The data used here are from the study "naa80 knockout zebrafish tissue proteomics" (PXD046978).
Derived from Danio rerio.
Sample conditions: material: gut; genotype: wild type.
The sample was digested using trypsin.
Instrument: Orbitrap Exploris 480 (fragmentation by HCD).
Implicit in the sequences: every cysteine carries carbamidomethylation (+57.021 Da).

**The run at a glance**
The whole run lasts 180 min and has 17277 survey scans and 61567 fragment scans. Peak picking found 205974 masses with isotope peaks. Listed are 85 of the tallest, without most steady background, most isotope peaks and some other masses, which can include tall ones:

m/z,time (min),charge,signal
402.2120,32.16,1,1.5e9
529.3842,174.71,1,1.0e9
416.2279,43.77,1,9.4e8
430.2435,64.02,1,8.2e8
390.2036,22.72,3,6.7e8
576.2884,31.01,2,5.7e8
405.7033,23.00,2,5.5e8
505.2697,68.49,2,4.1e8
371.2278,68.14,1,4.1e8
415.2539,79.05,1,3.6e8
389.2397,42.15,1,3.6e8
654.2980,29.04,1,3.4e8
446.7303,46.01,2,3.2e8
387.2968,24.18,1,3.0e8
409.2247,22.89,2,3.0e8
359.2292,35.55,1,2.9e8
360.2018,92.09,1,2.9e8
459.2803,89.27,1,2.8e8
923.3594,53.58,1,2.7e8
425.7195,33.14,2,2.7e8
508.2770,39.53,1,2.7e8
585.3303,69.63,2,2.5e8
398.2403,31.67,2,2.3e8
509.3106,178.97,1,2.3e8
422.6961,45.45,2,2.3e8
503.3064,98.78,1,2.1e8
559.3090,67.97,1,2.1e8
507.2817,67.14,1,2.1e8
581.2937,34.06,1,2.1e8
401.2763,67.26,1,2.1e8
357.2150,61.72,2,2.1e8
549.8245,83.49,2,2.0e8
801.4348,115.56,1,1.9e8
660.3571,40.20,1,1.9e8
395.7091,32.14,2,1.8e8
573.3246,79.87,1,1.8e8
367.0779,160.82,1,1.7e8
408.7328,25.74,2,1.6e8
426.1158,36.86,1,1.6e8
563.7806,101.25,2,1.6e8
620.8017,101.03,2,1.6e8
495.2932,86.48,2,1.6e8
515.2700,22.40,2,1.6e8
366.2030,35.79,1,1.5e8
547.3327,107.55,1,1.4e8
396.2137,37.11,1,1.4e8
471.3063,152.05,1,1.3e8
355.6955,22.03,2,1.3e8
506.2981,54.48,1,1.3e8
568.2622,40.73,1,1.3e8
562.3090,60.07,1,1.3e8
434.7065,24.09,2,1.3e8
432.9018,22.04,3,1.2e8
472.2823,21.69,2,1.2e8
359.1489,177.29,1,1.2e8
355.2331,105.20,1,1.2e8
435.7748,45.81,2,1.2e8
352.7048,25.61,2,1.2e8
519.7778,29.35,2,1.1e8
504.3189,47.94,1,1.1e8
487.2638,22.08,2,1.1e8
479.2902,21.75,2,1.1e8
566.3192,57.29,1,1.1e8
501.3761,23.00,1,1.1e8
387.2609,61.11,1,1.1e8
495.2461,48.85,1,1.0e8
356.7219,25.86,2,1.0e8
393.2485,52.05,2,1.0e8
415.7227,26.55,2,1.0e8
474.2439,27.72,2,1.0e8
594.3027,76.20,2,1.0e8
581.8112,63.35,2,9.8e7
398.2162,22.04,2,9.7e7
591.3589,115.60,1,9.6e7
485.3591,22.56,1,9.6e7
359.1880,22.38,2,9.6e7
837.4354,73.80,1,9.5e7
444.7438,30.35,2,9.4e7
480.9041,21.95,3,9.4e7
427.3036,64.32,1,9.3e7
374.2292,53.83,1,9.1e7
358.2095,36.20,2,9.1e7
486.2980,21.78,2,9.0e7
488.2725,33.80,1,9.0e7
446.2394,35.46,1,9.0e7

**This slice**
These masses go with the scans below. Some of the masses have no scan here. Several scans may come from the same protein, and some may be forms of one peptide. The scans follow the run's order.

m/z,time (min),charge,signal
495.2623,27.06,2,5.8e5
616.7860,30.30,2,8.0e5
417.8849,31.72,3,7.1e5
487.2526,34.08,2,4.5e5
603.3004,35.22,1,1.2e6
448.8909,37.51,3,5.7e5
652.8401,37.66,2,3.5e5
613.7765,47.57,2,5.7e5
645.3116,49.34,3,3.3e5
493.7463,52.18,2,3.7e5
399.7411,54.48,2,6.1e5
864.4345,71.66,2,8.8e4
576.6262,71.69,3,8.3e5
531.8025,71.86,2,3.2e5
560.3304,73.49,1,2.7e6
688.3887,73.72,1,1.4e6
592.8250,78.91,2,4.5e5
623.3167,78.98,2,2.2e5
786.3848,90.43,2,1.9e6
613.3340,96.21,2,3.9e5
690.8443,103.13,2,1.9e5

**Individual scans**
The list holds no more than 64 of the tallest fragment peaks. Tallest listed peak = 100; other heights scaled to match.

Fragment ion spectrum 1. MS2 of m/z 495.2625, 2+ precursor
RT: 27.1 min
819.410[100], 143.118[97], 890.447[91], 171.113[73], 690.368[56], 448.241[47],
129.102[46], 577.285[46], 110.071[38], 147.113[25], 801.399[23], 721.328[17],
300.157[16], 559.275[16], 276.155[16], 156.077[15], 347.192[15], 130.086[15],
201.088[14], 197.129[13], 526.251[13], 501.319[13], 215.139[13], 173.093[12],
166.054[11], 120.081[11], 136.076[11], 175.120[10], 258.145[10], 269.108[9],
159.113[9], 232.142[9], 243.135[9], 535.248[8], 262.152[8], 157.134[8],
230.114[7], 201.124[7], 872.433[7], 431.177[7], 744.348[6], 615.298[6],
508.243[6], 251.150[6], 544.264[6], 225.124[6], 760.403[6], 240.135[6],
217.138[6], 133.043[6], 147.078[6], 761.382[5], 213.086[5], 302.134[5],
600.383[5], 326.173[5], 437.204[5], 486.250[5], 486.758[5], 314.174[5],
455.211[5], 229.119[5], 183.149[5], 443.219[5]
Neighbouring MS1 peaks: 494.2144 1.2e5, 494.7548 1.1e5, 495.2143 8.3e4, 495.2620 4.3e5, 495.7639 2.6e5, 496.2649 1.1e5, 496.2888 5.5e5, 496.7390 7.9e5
Leading candidate: VAEIETAEK
Estimated probability: 0.99
Annotation: y1-H2O (129.102) | y1-NH3 (130.086) | a2 (143.118) | y1 (147.113) | b2 (171.113) | int. TA (173.093) | int. AE (201.088) | int. EI-CO (215.139) | int. EI-H2O (225.124) | int. EI (243.135) | y2-H2O (258.145) | y2 (276.155) | b3 (300.157) | int. ETA (302.134) | y3 (347.192) | int. ETAE (431.177) | y4 (448.241) | y5-H2O (559.275) | y5 (577.285) | y6 (690.368) | y7-H2O (801.399) | y7 (819.410) | y8-H2O (872.433) | y8 (890.447)

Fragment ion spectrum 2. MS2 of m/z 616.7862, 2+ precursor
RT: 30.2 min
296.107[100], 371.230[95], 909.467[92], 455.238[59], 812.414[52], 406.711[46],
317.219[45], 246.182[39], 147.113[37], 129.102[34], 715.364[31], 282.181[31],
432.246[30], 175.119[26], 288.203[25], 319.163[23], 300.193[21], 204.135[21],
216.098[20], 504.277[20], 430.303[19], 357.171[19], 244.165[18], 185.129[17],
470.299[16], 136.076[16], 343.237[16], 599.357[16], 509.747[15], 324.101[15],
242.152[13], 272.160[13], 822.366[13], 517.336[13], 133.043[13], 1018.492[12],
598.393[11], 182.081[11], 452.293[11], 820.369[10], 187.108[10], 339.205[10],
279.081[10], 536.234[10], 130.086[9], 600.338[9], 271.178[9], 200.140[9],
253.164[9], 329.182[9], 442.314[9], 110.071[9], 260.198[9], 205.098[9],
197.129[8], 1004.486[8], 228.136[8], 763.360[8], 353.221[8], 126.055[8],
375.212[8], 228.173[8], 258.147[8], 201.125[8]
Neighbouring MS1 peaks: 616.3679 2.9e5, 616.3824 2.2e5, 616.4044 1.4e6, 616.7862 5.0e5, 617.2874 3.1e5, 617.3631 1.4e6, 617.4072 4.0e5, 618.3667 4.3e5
Leading candidate: CYPPPEDGAVK
Estimated probability: 0.95
Annotation: y1-H2O (129.102) | y1-NH3 (130.086) | a1 (133.043) | immonium Y (136.076) | y1 (147.113) | int. GAV (228.136) | y2-H2O (228.173) | y2 (246.182) | a2 (296.107) | y3-NH3 (300.193) | y3 (317.219) | b2 (324.101) | y8^2+ (406.711) | y9^2+ (455.238) | int. PPPED (536.234) | y7 (715.364) | y8 (812.414) | y9 (909.467)

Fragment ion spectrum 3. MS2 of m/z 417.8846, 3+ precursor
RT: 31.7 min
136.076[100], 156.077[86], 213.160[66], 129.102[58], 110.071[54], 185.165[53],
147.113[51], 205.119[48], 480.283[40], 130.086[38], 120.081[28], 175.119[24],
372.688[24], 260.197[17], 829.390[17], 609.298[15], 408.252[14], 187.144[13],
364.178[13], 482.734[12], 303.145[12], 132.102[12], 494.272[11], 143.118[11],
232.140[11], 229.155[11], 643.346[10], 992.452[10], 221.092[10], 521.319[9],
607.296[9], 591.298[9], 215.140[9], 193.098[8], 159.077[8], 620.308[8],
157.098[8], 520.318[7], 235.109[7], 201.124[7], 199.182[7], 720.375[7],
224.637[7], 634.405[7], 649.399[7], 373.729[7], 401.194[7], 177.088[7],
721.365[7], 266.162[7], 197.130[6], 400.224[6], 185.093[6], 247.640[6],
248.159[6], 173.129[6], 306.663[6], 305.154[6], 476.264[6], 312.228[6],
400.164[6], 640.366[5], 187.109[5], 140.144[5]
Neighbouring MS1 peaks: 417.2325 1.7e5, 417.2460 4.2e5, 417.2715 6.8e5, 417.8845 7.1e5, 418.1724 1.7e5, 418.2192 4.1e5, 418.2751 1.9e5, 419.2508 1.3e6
Leading candidate: HKLDDYGYIK
Estimated probability: 0.99
Annotation: immonium H (110.071) | y1-H2O (129.102) | y1-NH3 (130.086) | immonium Y (136.076) | y1 (147.113) | b4^2+ (247.640) | y2 (260.197) | b2 (266.162) | b5^2+ (305.154) | b4-H2O (476.264) | y4 (480.283) | b4 (494.272) | b5-H2O (591.298) | b5 (609.298) | y5 (643.346) | b7 (829.390) | b8 (992.452)

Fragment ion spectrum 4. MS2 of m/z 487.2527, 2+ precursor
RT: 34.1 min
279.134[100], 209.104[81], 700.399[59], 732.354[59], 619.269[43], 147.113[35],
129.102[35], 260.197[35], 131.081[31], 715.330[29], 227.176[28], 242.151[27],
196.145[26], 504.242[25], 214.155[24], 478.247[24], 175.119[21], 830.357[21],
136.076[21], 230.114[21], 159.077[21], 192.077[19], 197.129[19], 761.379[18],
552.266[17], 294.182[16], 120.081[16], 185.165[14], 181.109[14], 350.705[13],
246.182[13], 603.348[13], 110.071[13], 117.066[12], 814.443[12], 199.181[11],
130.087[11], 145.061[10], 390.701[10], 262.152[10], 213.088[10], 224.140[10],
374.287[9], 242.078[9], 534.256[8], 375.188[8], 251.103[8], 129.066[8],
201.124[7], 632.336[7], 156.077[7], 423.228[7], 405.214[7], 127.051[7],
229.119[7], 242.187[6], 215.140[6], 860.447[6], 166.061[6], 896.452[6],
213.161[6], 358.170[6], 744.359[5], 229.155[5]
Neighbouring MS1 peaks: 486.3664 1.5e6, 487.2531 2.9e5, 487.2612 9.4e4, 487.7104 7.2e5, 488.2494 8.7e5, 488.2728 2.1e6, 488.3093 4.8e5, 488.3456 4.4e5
Leading candidate: QILDEAER
Estimated probability: 0.99
Annotation: y1 (175.119) | a2 (214.155) | b2-H2O (224.140) | b2 (242.151) | y3-NH3 (358.170) | y7^2+ (423.228) | prec-H2O^2+ (478.247) | y4 (504.242) | y5 (619.269) | y6-NH3 (715.330) | y6 (732.354)

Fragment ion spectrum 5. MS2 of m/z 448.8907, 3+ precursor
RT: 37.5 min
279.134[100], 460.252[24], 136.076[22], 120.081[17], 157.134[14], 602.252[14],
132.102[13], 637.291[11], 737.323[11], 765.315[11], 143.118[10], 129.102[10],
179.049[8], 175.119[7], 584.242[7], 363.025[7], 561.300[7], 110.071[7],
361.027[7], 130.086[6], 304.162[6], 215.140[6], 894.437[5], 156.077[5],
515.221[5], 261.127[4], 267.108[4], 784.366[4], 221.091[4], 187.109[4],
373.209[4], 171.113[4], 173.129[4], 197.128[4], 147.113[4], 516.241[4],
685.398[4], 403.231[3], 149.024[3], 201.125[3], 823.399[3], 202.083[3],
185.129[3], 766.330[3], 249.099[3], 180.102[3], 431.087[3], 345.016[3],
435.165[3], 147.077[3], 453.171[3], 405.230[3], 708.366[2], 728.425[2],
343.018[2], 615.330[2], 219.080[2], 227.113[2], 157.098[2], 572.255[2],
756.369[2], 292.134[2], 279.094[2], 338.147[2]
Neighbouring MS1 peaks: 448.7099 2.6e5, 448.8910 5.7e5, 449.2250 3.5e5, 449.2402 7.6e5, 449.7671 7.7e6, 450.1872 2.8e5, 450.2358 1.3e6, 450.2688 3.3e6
Leading candidate: AIEHADFTGVER
Estimated probability: 0.99
Annotation: immonium H (110.071) | immonium F (120.081) | a2 (157.134) | y1 (175.119) | b2 (185.129) | y2 (304.162) | int. EHA (338.147) | y3 (403.231) | int. EHAD (453.171) | y4 (460.252) | y9^2+ (516.241) | y5 (561.300) | y10-NH3^2+ (572.255) | b6 (637.291) | y6 (708.366) | a7 (756.369) | b7 (784.366) | y7 (823.399) | y8 (894.437)

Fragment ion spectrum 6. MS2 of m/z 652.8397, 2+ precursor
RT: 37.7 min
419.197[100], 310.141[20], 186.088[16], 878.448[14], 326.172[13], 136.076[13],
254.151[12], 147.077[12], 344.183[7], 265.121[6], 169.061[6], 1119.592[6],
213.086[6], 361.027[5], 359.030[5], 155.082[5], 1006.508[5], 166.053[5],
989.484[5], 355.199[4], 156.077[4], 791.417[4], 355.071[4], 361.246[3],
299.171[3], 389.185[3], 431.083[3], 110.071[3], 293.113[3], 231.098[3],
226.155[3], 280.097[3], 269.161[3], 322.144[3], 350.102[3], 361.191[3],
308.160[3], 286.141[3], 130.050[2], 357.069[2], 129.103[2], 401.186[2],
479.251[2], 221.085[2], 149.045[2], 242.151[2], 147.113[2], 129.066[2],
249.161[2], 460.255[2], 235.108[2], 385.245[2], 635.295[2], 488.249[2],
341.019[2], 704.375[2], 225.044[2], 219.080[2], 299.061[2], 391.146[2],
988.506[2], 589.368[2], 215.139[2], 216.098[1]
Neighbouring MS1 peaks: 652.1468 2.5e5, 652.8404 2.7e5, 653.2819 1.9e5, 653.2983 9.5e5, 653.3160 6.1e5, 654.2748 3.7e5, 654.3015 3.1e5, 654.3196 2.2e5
Leading candidate: GQLQSSDEVTIK
Estimated probability: 0.99
Annotation: y1-H2O (129.103) | y1 (147.113) | b2-NH3 (169.061) | b2 (186.088) | b3 (299.171) | y6-NH3^2+ (344.183) | y3 (361.246) | y7 (791.417) | y8 (878.448) | y9-H2O (988.506) | y9-NH3 (989.484) | y9 (1006.508) | y10 (1119.592)

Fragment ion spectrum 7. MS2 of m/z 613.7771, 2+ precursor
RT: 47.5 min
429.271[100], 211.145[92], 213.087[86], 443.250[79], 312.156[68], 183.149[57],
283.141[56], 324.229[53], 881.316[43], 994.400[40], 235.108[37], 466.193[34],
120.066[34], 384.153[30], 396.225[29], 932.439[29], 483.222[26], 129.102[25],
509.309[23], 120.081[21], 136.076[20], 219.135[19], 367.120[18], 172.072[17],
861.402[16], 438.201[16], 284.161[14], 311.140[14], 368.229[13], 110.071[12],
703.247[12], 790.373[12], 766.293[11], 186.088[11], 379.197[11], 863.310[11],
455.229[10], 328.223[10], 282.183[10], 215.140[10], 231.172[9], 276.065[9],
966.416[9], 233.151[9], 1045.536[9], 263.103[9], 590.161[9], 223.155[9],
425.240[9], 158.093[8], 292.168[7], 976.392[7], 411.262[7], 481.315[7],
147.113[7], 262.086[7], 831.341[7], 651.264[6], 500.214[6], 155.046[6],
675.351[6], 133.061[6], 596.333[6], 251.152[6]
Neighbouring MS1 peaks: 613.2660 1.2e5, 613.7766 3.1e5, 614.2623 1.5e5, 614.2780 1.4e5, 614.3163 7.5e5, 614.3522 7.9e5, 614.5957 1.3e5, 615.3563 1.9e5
Leading candidate: YKDEDDDLIT
Estimated probability: 0.99
Annotation: y1 (120.066) | immonium Y (136.076) | y2-H2O (215.140) | y2 (233.151) | b2 (292.168) | y3-H2O (328.223) | a3 (379.197) | y4-H2O (443.250) | b5 (651.264) | b6 (766.293) | b7-H2O (863.310) | b7 (881.316) | b8-H2O (976.392) | b8 (994.400)

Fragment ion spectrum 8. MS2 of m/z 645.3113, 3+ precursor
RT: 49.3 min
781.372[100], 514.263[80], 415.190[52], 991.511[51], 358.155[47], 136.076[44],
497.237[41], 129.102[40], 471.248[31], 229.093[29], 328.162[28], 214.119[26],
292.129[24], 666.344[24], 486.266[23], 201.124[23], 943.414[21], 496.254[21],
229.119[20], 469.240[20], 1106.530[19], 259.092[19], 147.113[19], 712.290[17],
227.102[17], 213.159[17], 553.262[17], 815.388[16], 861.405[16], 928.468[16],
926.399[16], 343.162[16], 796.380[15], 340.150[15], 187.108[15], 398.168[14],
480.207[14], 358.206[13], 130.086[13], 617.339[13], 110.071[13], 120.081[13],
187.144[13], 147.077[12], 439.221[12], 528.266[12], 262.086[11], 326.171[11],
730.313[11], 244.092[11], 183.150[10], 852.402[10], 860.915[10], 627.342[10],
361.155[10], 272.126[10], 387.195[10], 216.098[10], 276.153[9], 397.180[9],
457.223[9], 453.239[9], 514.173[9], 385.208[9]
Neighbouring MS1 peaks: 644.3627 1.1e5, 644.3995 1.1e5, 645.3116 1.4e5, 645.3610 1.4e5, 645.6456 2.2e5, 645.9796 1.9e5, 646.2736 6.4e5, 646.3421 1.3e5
Leading candidate: GGVENNEKDPIDINYEK
Estimated probability: 0.99
Annotation: y1-H2O (129.102) | y1-NH3 (130.086) | immonium Y (136.076) | y1 (147.113) | b3 (214.119) | y2 (276.153) | int. DPI (326.171) | b4 (343.162) | y3 (439.221) | y8^2+ (496.254) | y4 (553.262) | y5 (666.344) | y6 (781.372) | y13^2+ (796.380) | y14-NH3^2+ (852.402) | y14^2+ (860.915) | b9-NH3 (926.399) | b9 (943.414) | y8 (991.511) | y9 (1106.530)

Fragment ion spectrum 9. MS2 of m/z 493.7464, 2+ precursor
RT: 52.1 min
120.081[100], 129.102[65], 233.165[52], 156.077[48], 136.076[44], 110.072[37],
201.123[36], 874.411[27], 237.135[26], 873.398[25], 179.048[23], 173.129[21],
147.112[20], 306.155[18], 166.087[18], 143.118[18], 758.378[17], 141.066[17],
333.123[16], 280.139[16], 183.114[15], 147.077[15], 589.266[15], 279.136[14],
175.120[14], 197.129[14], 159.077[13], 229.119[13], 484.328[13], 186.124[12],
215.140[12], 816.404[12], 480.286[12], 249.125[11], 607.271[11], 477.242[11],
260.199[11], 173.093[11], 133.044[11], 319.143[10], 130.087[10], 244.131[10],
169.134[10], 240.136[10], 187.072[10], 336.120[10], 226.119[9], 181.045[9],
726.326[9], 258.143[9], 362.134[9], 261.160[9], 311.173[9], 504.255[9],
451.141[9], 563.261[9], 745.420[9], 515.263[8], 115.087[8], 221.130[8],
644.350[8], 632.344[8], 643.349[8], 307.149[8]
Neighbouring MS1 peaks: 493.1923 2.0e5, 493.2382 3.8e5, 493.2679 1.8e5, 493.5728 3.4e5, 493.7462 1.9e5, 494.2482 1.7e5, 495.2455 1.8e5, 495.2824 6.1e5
Relative to scan 3, this peptide measures about 265.15 Da lighter. The peaks in common include scan 3's y1, y2, y4 and y5. Shifted by that mass: scan 3's b4 to 229.119 (b2 here).
Leading candidate: LDDYGYIK
Estimated probability: 0.95
Annotation: y1-H2O (129.102) | y1-NH3 (130.087) | immonium Y (136.076) | y1 (147.112) | a2 (201.123) | b2 (229.119) | y2 (260.199) | y4 (480.286) | y5 (643.349) | y6 (758.378) | y7 (873.398)

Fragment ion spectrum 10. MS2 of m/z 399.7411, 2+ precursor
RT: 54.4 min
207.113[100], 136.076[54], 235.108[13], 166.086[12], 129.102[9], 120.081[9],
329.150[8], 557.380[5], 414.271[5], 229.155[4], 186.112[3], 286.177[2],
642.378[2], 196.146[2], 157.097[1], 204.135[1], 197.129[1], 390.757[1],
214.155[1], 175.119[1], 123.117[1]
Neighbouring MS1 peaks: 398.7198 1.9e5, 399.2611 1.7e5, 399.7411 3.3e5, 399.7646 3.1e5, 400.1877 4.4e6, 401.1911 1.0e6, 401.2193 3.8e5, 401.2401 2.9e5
Leading candidate: GVDIPLGK
Estimated probability: 0.65
Annotation: a2 (129.102) | b2 (157.097) | y2 (204.135) | y4 (414.271) | y6 (642.378)

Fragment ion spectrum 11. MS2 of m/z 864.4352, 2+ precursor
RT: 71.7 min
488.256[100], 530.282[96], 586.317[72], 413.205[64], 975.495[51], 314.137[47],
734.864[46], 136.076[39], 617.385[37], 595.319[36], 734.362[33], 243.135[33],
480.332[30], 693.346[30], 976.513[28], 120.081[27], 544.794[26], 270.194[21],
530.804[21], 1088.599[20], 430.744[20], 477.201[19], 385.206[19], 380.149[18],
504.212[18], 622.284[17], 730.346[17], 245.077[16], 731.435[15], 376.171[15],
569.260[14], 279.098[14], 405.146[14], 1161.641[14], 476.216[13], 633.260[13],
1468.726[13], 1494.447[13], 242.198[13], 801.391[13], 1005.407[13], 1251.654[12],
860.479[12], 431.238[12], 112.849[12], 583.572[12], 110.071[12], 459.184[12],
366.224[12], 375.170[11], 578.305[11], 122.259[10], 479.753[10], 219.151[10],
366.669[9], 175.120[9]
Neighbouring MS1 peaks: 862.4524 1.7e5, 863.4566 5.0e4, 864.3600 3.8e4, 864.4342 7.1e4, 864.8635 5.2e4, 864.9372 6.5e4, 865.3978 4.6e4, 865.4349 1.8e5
Leading candidate: RIPIHNEDITYDEL
Estimated probability: 0.99
Annotation: immonium H (110.071) | immonium Y (136.076) | a2 (242.198) | y2-H2O (243.135) | int. ED (245.077) | b2 (270.194) | int. YD (279.098) | y3 (376.171) | int. TYD (380.149) | b7^2+ (430.744) | b4 (480.332) | b8^2+ (488.256) | b9^2+ (544.794) | b10-H2O^2+ (586.317) | b10^2+ (595.319) | b5 (617.385) | y5-H2O (622.284) | b6 (731.435) | b12^2+ (734.362) | b12^2+ iso1 (734.864) | b7 (860.479) | b8 (975.495) | b9 (1088.599)

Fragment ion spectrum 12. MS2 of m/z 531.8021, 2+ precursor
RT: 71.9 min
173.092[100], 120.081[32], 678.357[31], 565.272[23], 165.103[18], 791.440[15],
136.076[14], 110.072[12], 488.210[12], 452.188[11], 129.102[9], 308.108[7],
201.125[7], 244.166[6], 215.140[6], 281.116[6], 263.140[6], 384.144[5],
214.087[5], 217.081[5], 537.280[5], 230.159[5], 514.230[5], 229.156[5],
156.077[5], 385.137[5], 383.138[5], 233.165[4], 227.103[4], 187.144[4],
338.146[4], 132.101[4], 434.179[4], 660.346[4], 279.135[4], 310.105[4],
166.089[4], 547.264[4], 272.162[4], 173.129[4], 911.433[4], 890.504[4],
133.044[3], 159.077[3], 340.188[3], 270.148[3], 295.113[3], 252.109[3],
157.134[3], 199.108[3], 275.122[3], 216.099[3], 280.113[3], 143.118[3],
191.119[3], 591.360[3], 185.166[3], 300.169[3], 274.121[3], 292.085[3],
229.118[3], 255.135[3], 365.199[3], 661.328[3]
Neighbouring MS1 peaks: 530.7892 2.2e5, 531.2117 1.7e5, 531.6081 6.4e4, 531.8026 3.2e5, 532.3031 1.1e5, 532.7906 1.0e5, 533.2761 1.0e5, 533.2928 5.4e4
Leading candidate: EAHNIIIVPG
Estimated probability: 0.99
Annotation: immonium H (110.072) | y2 (173.092) | int. HN (252.109) | y3 (272.162) | b3 (338.146) | b4-H2O (434.179) | b4 (452.188) | a5 (537.280) | b5-H2O (547.264) | b5 (565.272) | b6-H2O (660.346) | b6-NH3 (661.328) | b6 (678.357) | b7 (791.440) | b8 (890.504)

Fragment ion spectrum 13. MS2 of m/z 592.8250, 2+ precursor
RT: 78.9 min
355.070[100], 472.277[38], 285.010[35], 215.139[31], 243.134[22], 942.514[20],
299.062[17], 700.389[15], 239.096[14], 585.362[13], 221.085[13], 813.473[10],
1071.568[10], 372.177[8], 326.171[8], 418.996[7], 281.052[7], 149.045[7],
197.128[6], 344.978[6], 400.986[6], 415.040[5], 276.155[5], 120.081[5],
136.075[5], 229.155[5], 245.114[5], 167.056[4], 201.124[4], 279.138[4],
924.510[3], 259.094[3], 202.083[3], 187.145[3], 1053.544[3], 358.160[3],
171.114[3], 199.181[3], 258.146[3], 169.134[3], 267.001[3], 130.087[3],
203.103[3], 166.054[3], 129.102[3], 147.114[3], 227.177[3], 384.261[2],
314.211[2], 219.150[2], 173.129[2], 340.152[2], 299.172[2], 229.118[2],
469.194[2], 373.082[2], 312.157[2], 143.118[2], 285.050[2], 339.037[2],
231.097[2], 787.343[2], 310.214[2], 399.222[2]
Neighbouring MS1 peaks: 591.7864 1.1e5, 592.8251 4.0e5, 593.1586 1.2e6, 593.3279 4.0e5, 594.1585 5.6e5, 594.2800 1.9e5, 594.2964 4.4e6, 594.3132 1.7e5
Leading candidate: IEEIDLPVEK
Estimated probability: 0.99
Annotation: y1-H2O (129.102) | y1-NH3 (130.087) | y1 (147.114) | a2 (215.139) | b2 (243.134) | y2-H2O (258.146) | y2 (276.155) | int. LPV (310.214) | int. DLP (326.171) | int. EID-H2O (340.152) | int. EID (358.160) | b3 (372.177) | y4 (472.277) | y5 (585.362) | y6 (700.389) | y7 (813.473) | y8-H2O (924.510) | y8 (942.514) | y9-H2O (1053.544) | y9 (1071.568)

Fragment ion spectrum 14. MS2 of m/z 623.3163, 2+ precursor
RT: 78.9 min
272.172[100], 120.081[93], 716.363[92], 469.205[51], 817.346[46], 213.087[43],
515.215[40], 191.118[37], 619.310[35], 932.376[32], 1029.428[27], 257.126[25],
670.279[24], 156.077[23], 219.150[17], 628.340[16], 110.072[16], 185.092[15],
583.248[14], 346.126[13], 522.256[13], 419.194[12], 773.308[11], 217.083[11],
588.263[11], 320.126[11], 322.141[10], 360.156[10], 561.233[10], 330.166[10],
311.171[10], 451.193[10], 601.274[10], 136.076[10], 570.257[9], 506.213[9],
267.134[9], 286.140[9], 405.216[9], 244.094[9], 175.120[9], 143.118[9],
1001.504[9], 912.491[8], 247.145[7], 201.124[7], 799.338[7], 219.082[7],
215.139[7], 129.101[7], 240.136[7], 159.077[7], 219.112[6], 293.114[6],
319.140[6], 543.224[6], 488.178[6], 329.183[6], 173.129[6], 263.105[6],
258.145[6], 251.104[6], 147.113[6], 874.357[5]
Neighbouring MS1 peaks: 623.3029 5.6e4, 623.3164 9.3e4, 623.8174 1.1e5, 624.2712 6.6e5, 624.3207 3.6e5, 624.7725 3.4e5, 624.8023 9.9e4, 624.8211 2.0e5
Leading candidate: GEFGNLIAGDPR
Estimated probability: 0.50
Annotation: immonium F (120.081) | a2 (159.077) | y1 (175.120) | int. AGD (244.094) | y2 (272.172) | int. FGN (319.140) | b5-NH3 (488.178) | y6 (628.340) | y9 (912.491)

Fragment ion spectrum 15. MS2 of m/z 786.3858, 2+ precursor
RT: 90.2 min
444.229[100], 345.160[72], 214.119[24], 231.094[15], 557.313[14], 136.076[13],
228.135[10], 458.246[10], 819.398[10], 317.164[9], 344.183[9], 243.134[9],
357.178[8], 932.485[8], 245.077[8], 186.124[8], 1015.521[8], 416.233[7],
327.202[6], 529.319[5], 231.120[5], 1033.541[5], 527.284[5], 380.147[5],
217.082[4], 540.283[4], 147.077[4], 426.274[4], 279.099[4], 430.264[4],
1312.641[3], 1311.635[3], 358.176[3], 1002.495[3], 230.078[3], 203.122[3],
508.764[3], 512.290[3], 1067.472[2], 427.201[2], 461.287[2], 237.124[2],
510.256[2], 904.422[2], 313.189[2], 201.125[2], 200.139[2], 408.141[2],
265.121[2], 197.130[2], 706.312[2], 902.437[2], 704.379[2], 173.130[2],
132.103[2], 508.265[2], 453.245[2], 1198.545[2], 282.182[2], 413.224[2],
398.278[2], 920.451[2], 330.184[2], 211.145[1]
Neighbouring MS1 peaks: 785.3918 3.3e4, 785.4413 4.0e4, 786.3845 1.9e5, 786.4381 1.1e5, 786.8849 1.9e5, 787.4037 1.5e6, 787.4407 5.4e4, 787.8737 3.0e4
Compared with scan 11, this peptide measures about 156.10 Da lighter. Moved by the same mass: scan 11's b5 to 461.287 (b4 here), b7 to 704.379 (b6 here), b8 to 819.398 (b7 here), b9 to 932.485 (b8 here).
Leading candidate: IPIHNEDITYDEL
Estimated probability: 0.99
Annotation: y1 (132.103) | immonium Y (136.076) | b2 (211.145) | y2-H2O (243.134) | b6-NH3^2+ (344.183) | b4 (461.287) | b9-H2O^2+ (508.265) | b9-NH3^2+ (508.764) | b5-H2O (557.313) | b6 (704.379) | b7 (819.398) | b8 (932.485) | b9-H2O (1015.521) | b9 (1033.541) | b11 (1311.635) | b11 iso1 (1312.641)

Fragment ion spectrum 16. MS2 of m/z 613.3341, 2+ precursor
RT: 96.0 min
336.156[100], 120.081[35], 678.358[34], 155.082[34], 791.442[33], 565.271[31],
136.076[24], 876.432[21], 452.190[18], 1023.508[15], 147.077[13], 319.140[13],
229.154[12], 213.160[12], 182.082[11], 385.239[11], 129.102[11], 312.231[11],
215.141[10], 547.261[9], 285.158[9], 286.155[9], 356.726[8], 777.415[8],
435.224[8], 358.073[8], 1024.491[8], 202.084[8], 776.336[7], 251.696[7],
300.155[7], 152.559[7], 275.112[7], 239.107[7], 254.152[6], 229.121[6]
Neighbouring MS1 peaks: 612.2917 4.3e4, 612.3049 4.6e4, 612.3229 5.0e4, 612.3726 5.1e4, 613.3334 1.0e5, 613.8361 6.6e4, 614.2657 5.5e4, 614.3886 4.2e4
Compared with scan 12, the neutral mass is about 163.06 Da heavier. Shared peaks include scan 12's b4, b5, b6 and b7. Shifted by that mass: that scan's y2 to 336.156 (y3 here), y3 to 435.224 (y4 here).
Leading candidate: EAHNIIIVPGY
Estimated probability: 0.99
Annotation: immonium Y (136.076) | int. PG (155.082) | y1 (182.082) | int. IV (213.160) | int. VPG (254.152) | y3 (336.156) | y4 (435.224) | b4 (452.190) | b5-H2O (547.261) | b5 (565.271) | b6 (678.358) | b7 (791.442)

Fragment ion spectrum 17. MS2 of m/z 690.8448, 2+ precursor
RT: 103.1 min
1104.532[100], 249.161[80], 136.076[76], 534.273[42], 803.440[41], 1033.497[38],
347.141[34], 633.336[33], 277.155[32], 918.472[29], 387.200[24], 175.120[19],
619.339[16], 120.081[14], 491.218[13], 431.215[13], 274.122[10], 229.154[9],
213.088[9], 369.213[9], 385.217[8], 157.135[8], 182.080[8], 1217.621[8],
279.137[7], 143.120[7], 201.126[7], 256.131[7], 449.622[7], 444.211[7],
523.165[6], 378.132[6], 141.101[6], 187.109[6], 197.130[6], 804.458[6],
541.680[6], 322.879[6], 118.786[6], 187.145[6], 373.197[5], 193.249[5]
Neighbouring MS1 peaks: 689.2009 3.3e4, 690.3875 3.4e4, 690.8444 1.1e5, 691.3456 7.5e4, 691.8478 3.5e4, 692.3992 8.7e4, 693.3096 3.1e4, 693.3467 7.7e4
Leading candidate: YLADDGLVFPDR
Estimated probability: 0.99
Annotation: immonium F (120.081) | immonium Y (136.076) | y1 (175.120) | int. PD (213.088) | a2 (249.161) | b2 (277.155) | y3 (387.200) | y4 (534.273) | y5 (633.336) | y7 (803.440) | y8 (918.472) | y9 (1033.497) | y10 (1104.532) | y11 (1217.621)

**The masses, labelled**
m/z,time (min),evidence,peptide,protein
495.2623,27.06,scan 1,VAEIETAEK,cct2
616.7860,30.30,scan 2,CYPPPEDGAVK,ap2a1
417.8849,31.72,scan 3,HKLDDYGYIK,prmt3
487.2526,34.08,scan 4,QILDEAER,cct2
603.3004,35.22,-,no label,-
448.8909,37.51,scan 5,AIEHADFTGVER,cct2
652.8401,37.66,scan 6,GQLQSSDEVTIK,tfg
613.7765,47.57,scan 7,YKDEDDDLIT,tfg
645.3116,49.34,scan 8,GGVENNEKDPIDINYEK,parp1
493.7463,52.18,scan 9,LDDYGYIK,prmt3
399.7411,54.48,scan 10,GVDIPLGK (uncertain),"parp1, if the peptide is right"
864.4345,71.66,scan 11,RIPIHNEDITYDEL,tfg
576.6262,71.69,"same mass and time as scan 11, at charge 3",RIPIHNEDITYDEL,tfg
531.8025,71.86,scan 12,EAHNIIIVPG,nnt
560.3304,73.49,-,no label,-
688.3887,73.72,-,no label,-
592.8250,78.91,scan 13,IEEIDLPVEK,prmt3
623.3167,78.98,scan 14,GEFGNLIAGDPR (uncertain),"ap2a1, if the peptide is right"
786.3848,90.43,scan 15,IPIHNEDITYDEL,tfg
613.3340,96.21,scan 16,EAHNIIIVPGY,nnt
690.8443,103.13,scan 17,YLADDGLVFPDR,prmt3

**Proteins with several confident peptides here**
- Scans 1, 4 and 5: 3 peptides of T-complex protein 1 subunit beta (cct2, Q6PBW6). These scans cover residues 264-272, 311-322 and 381-388 of its 535 residues.
- Scans 3, 9, 13 and 17: 4 peptides of Protein arginine N-methyltransferase 3 (prmt3, Q566T5). These scans cover residues 71-80, 294-303 and 332-343 of its 512 residues.
- Scans 6, 7, 11 and 15: 4 peptides of Protein TFG (tfg, Q6P0G5). These scans cover residues 23-36 and 46-67 of its 396 residues.
- Scans 12 and 16: 2 peptides of NAD(P) transhydrogenase, mitochondrial isoform X1 (nnt, A0AC58I8H8). These scans cover residues 919-929 of its 1079 residues.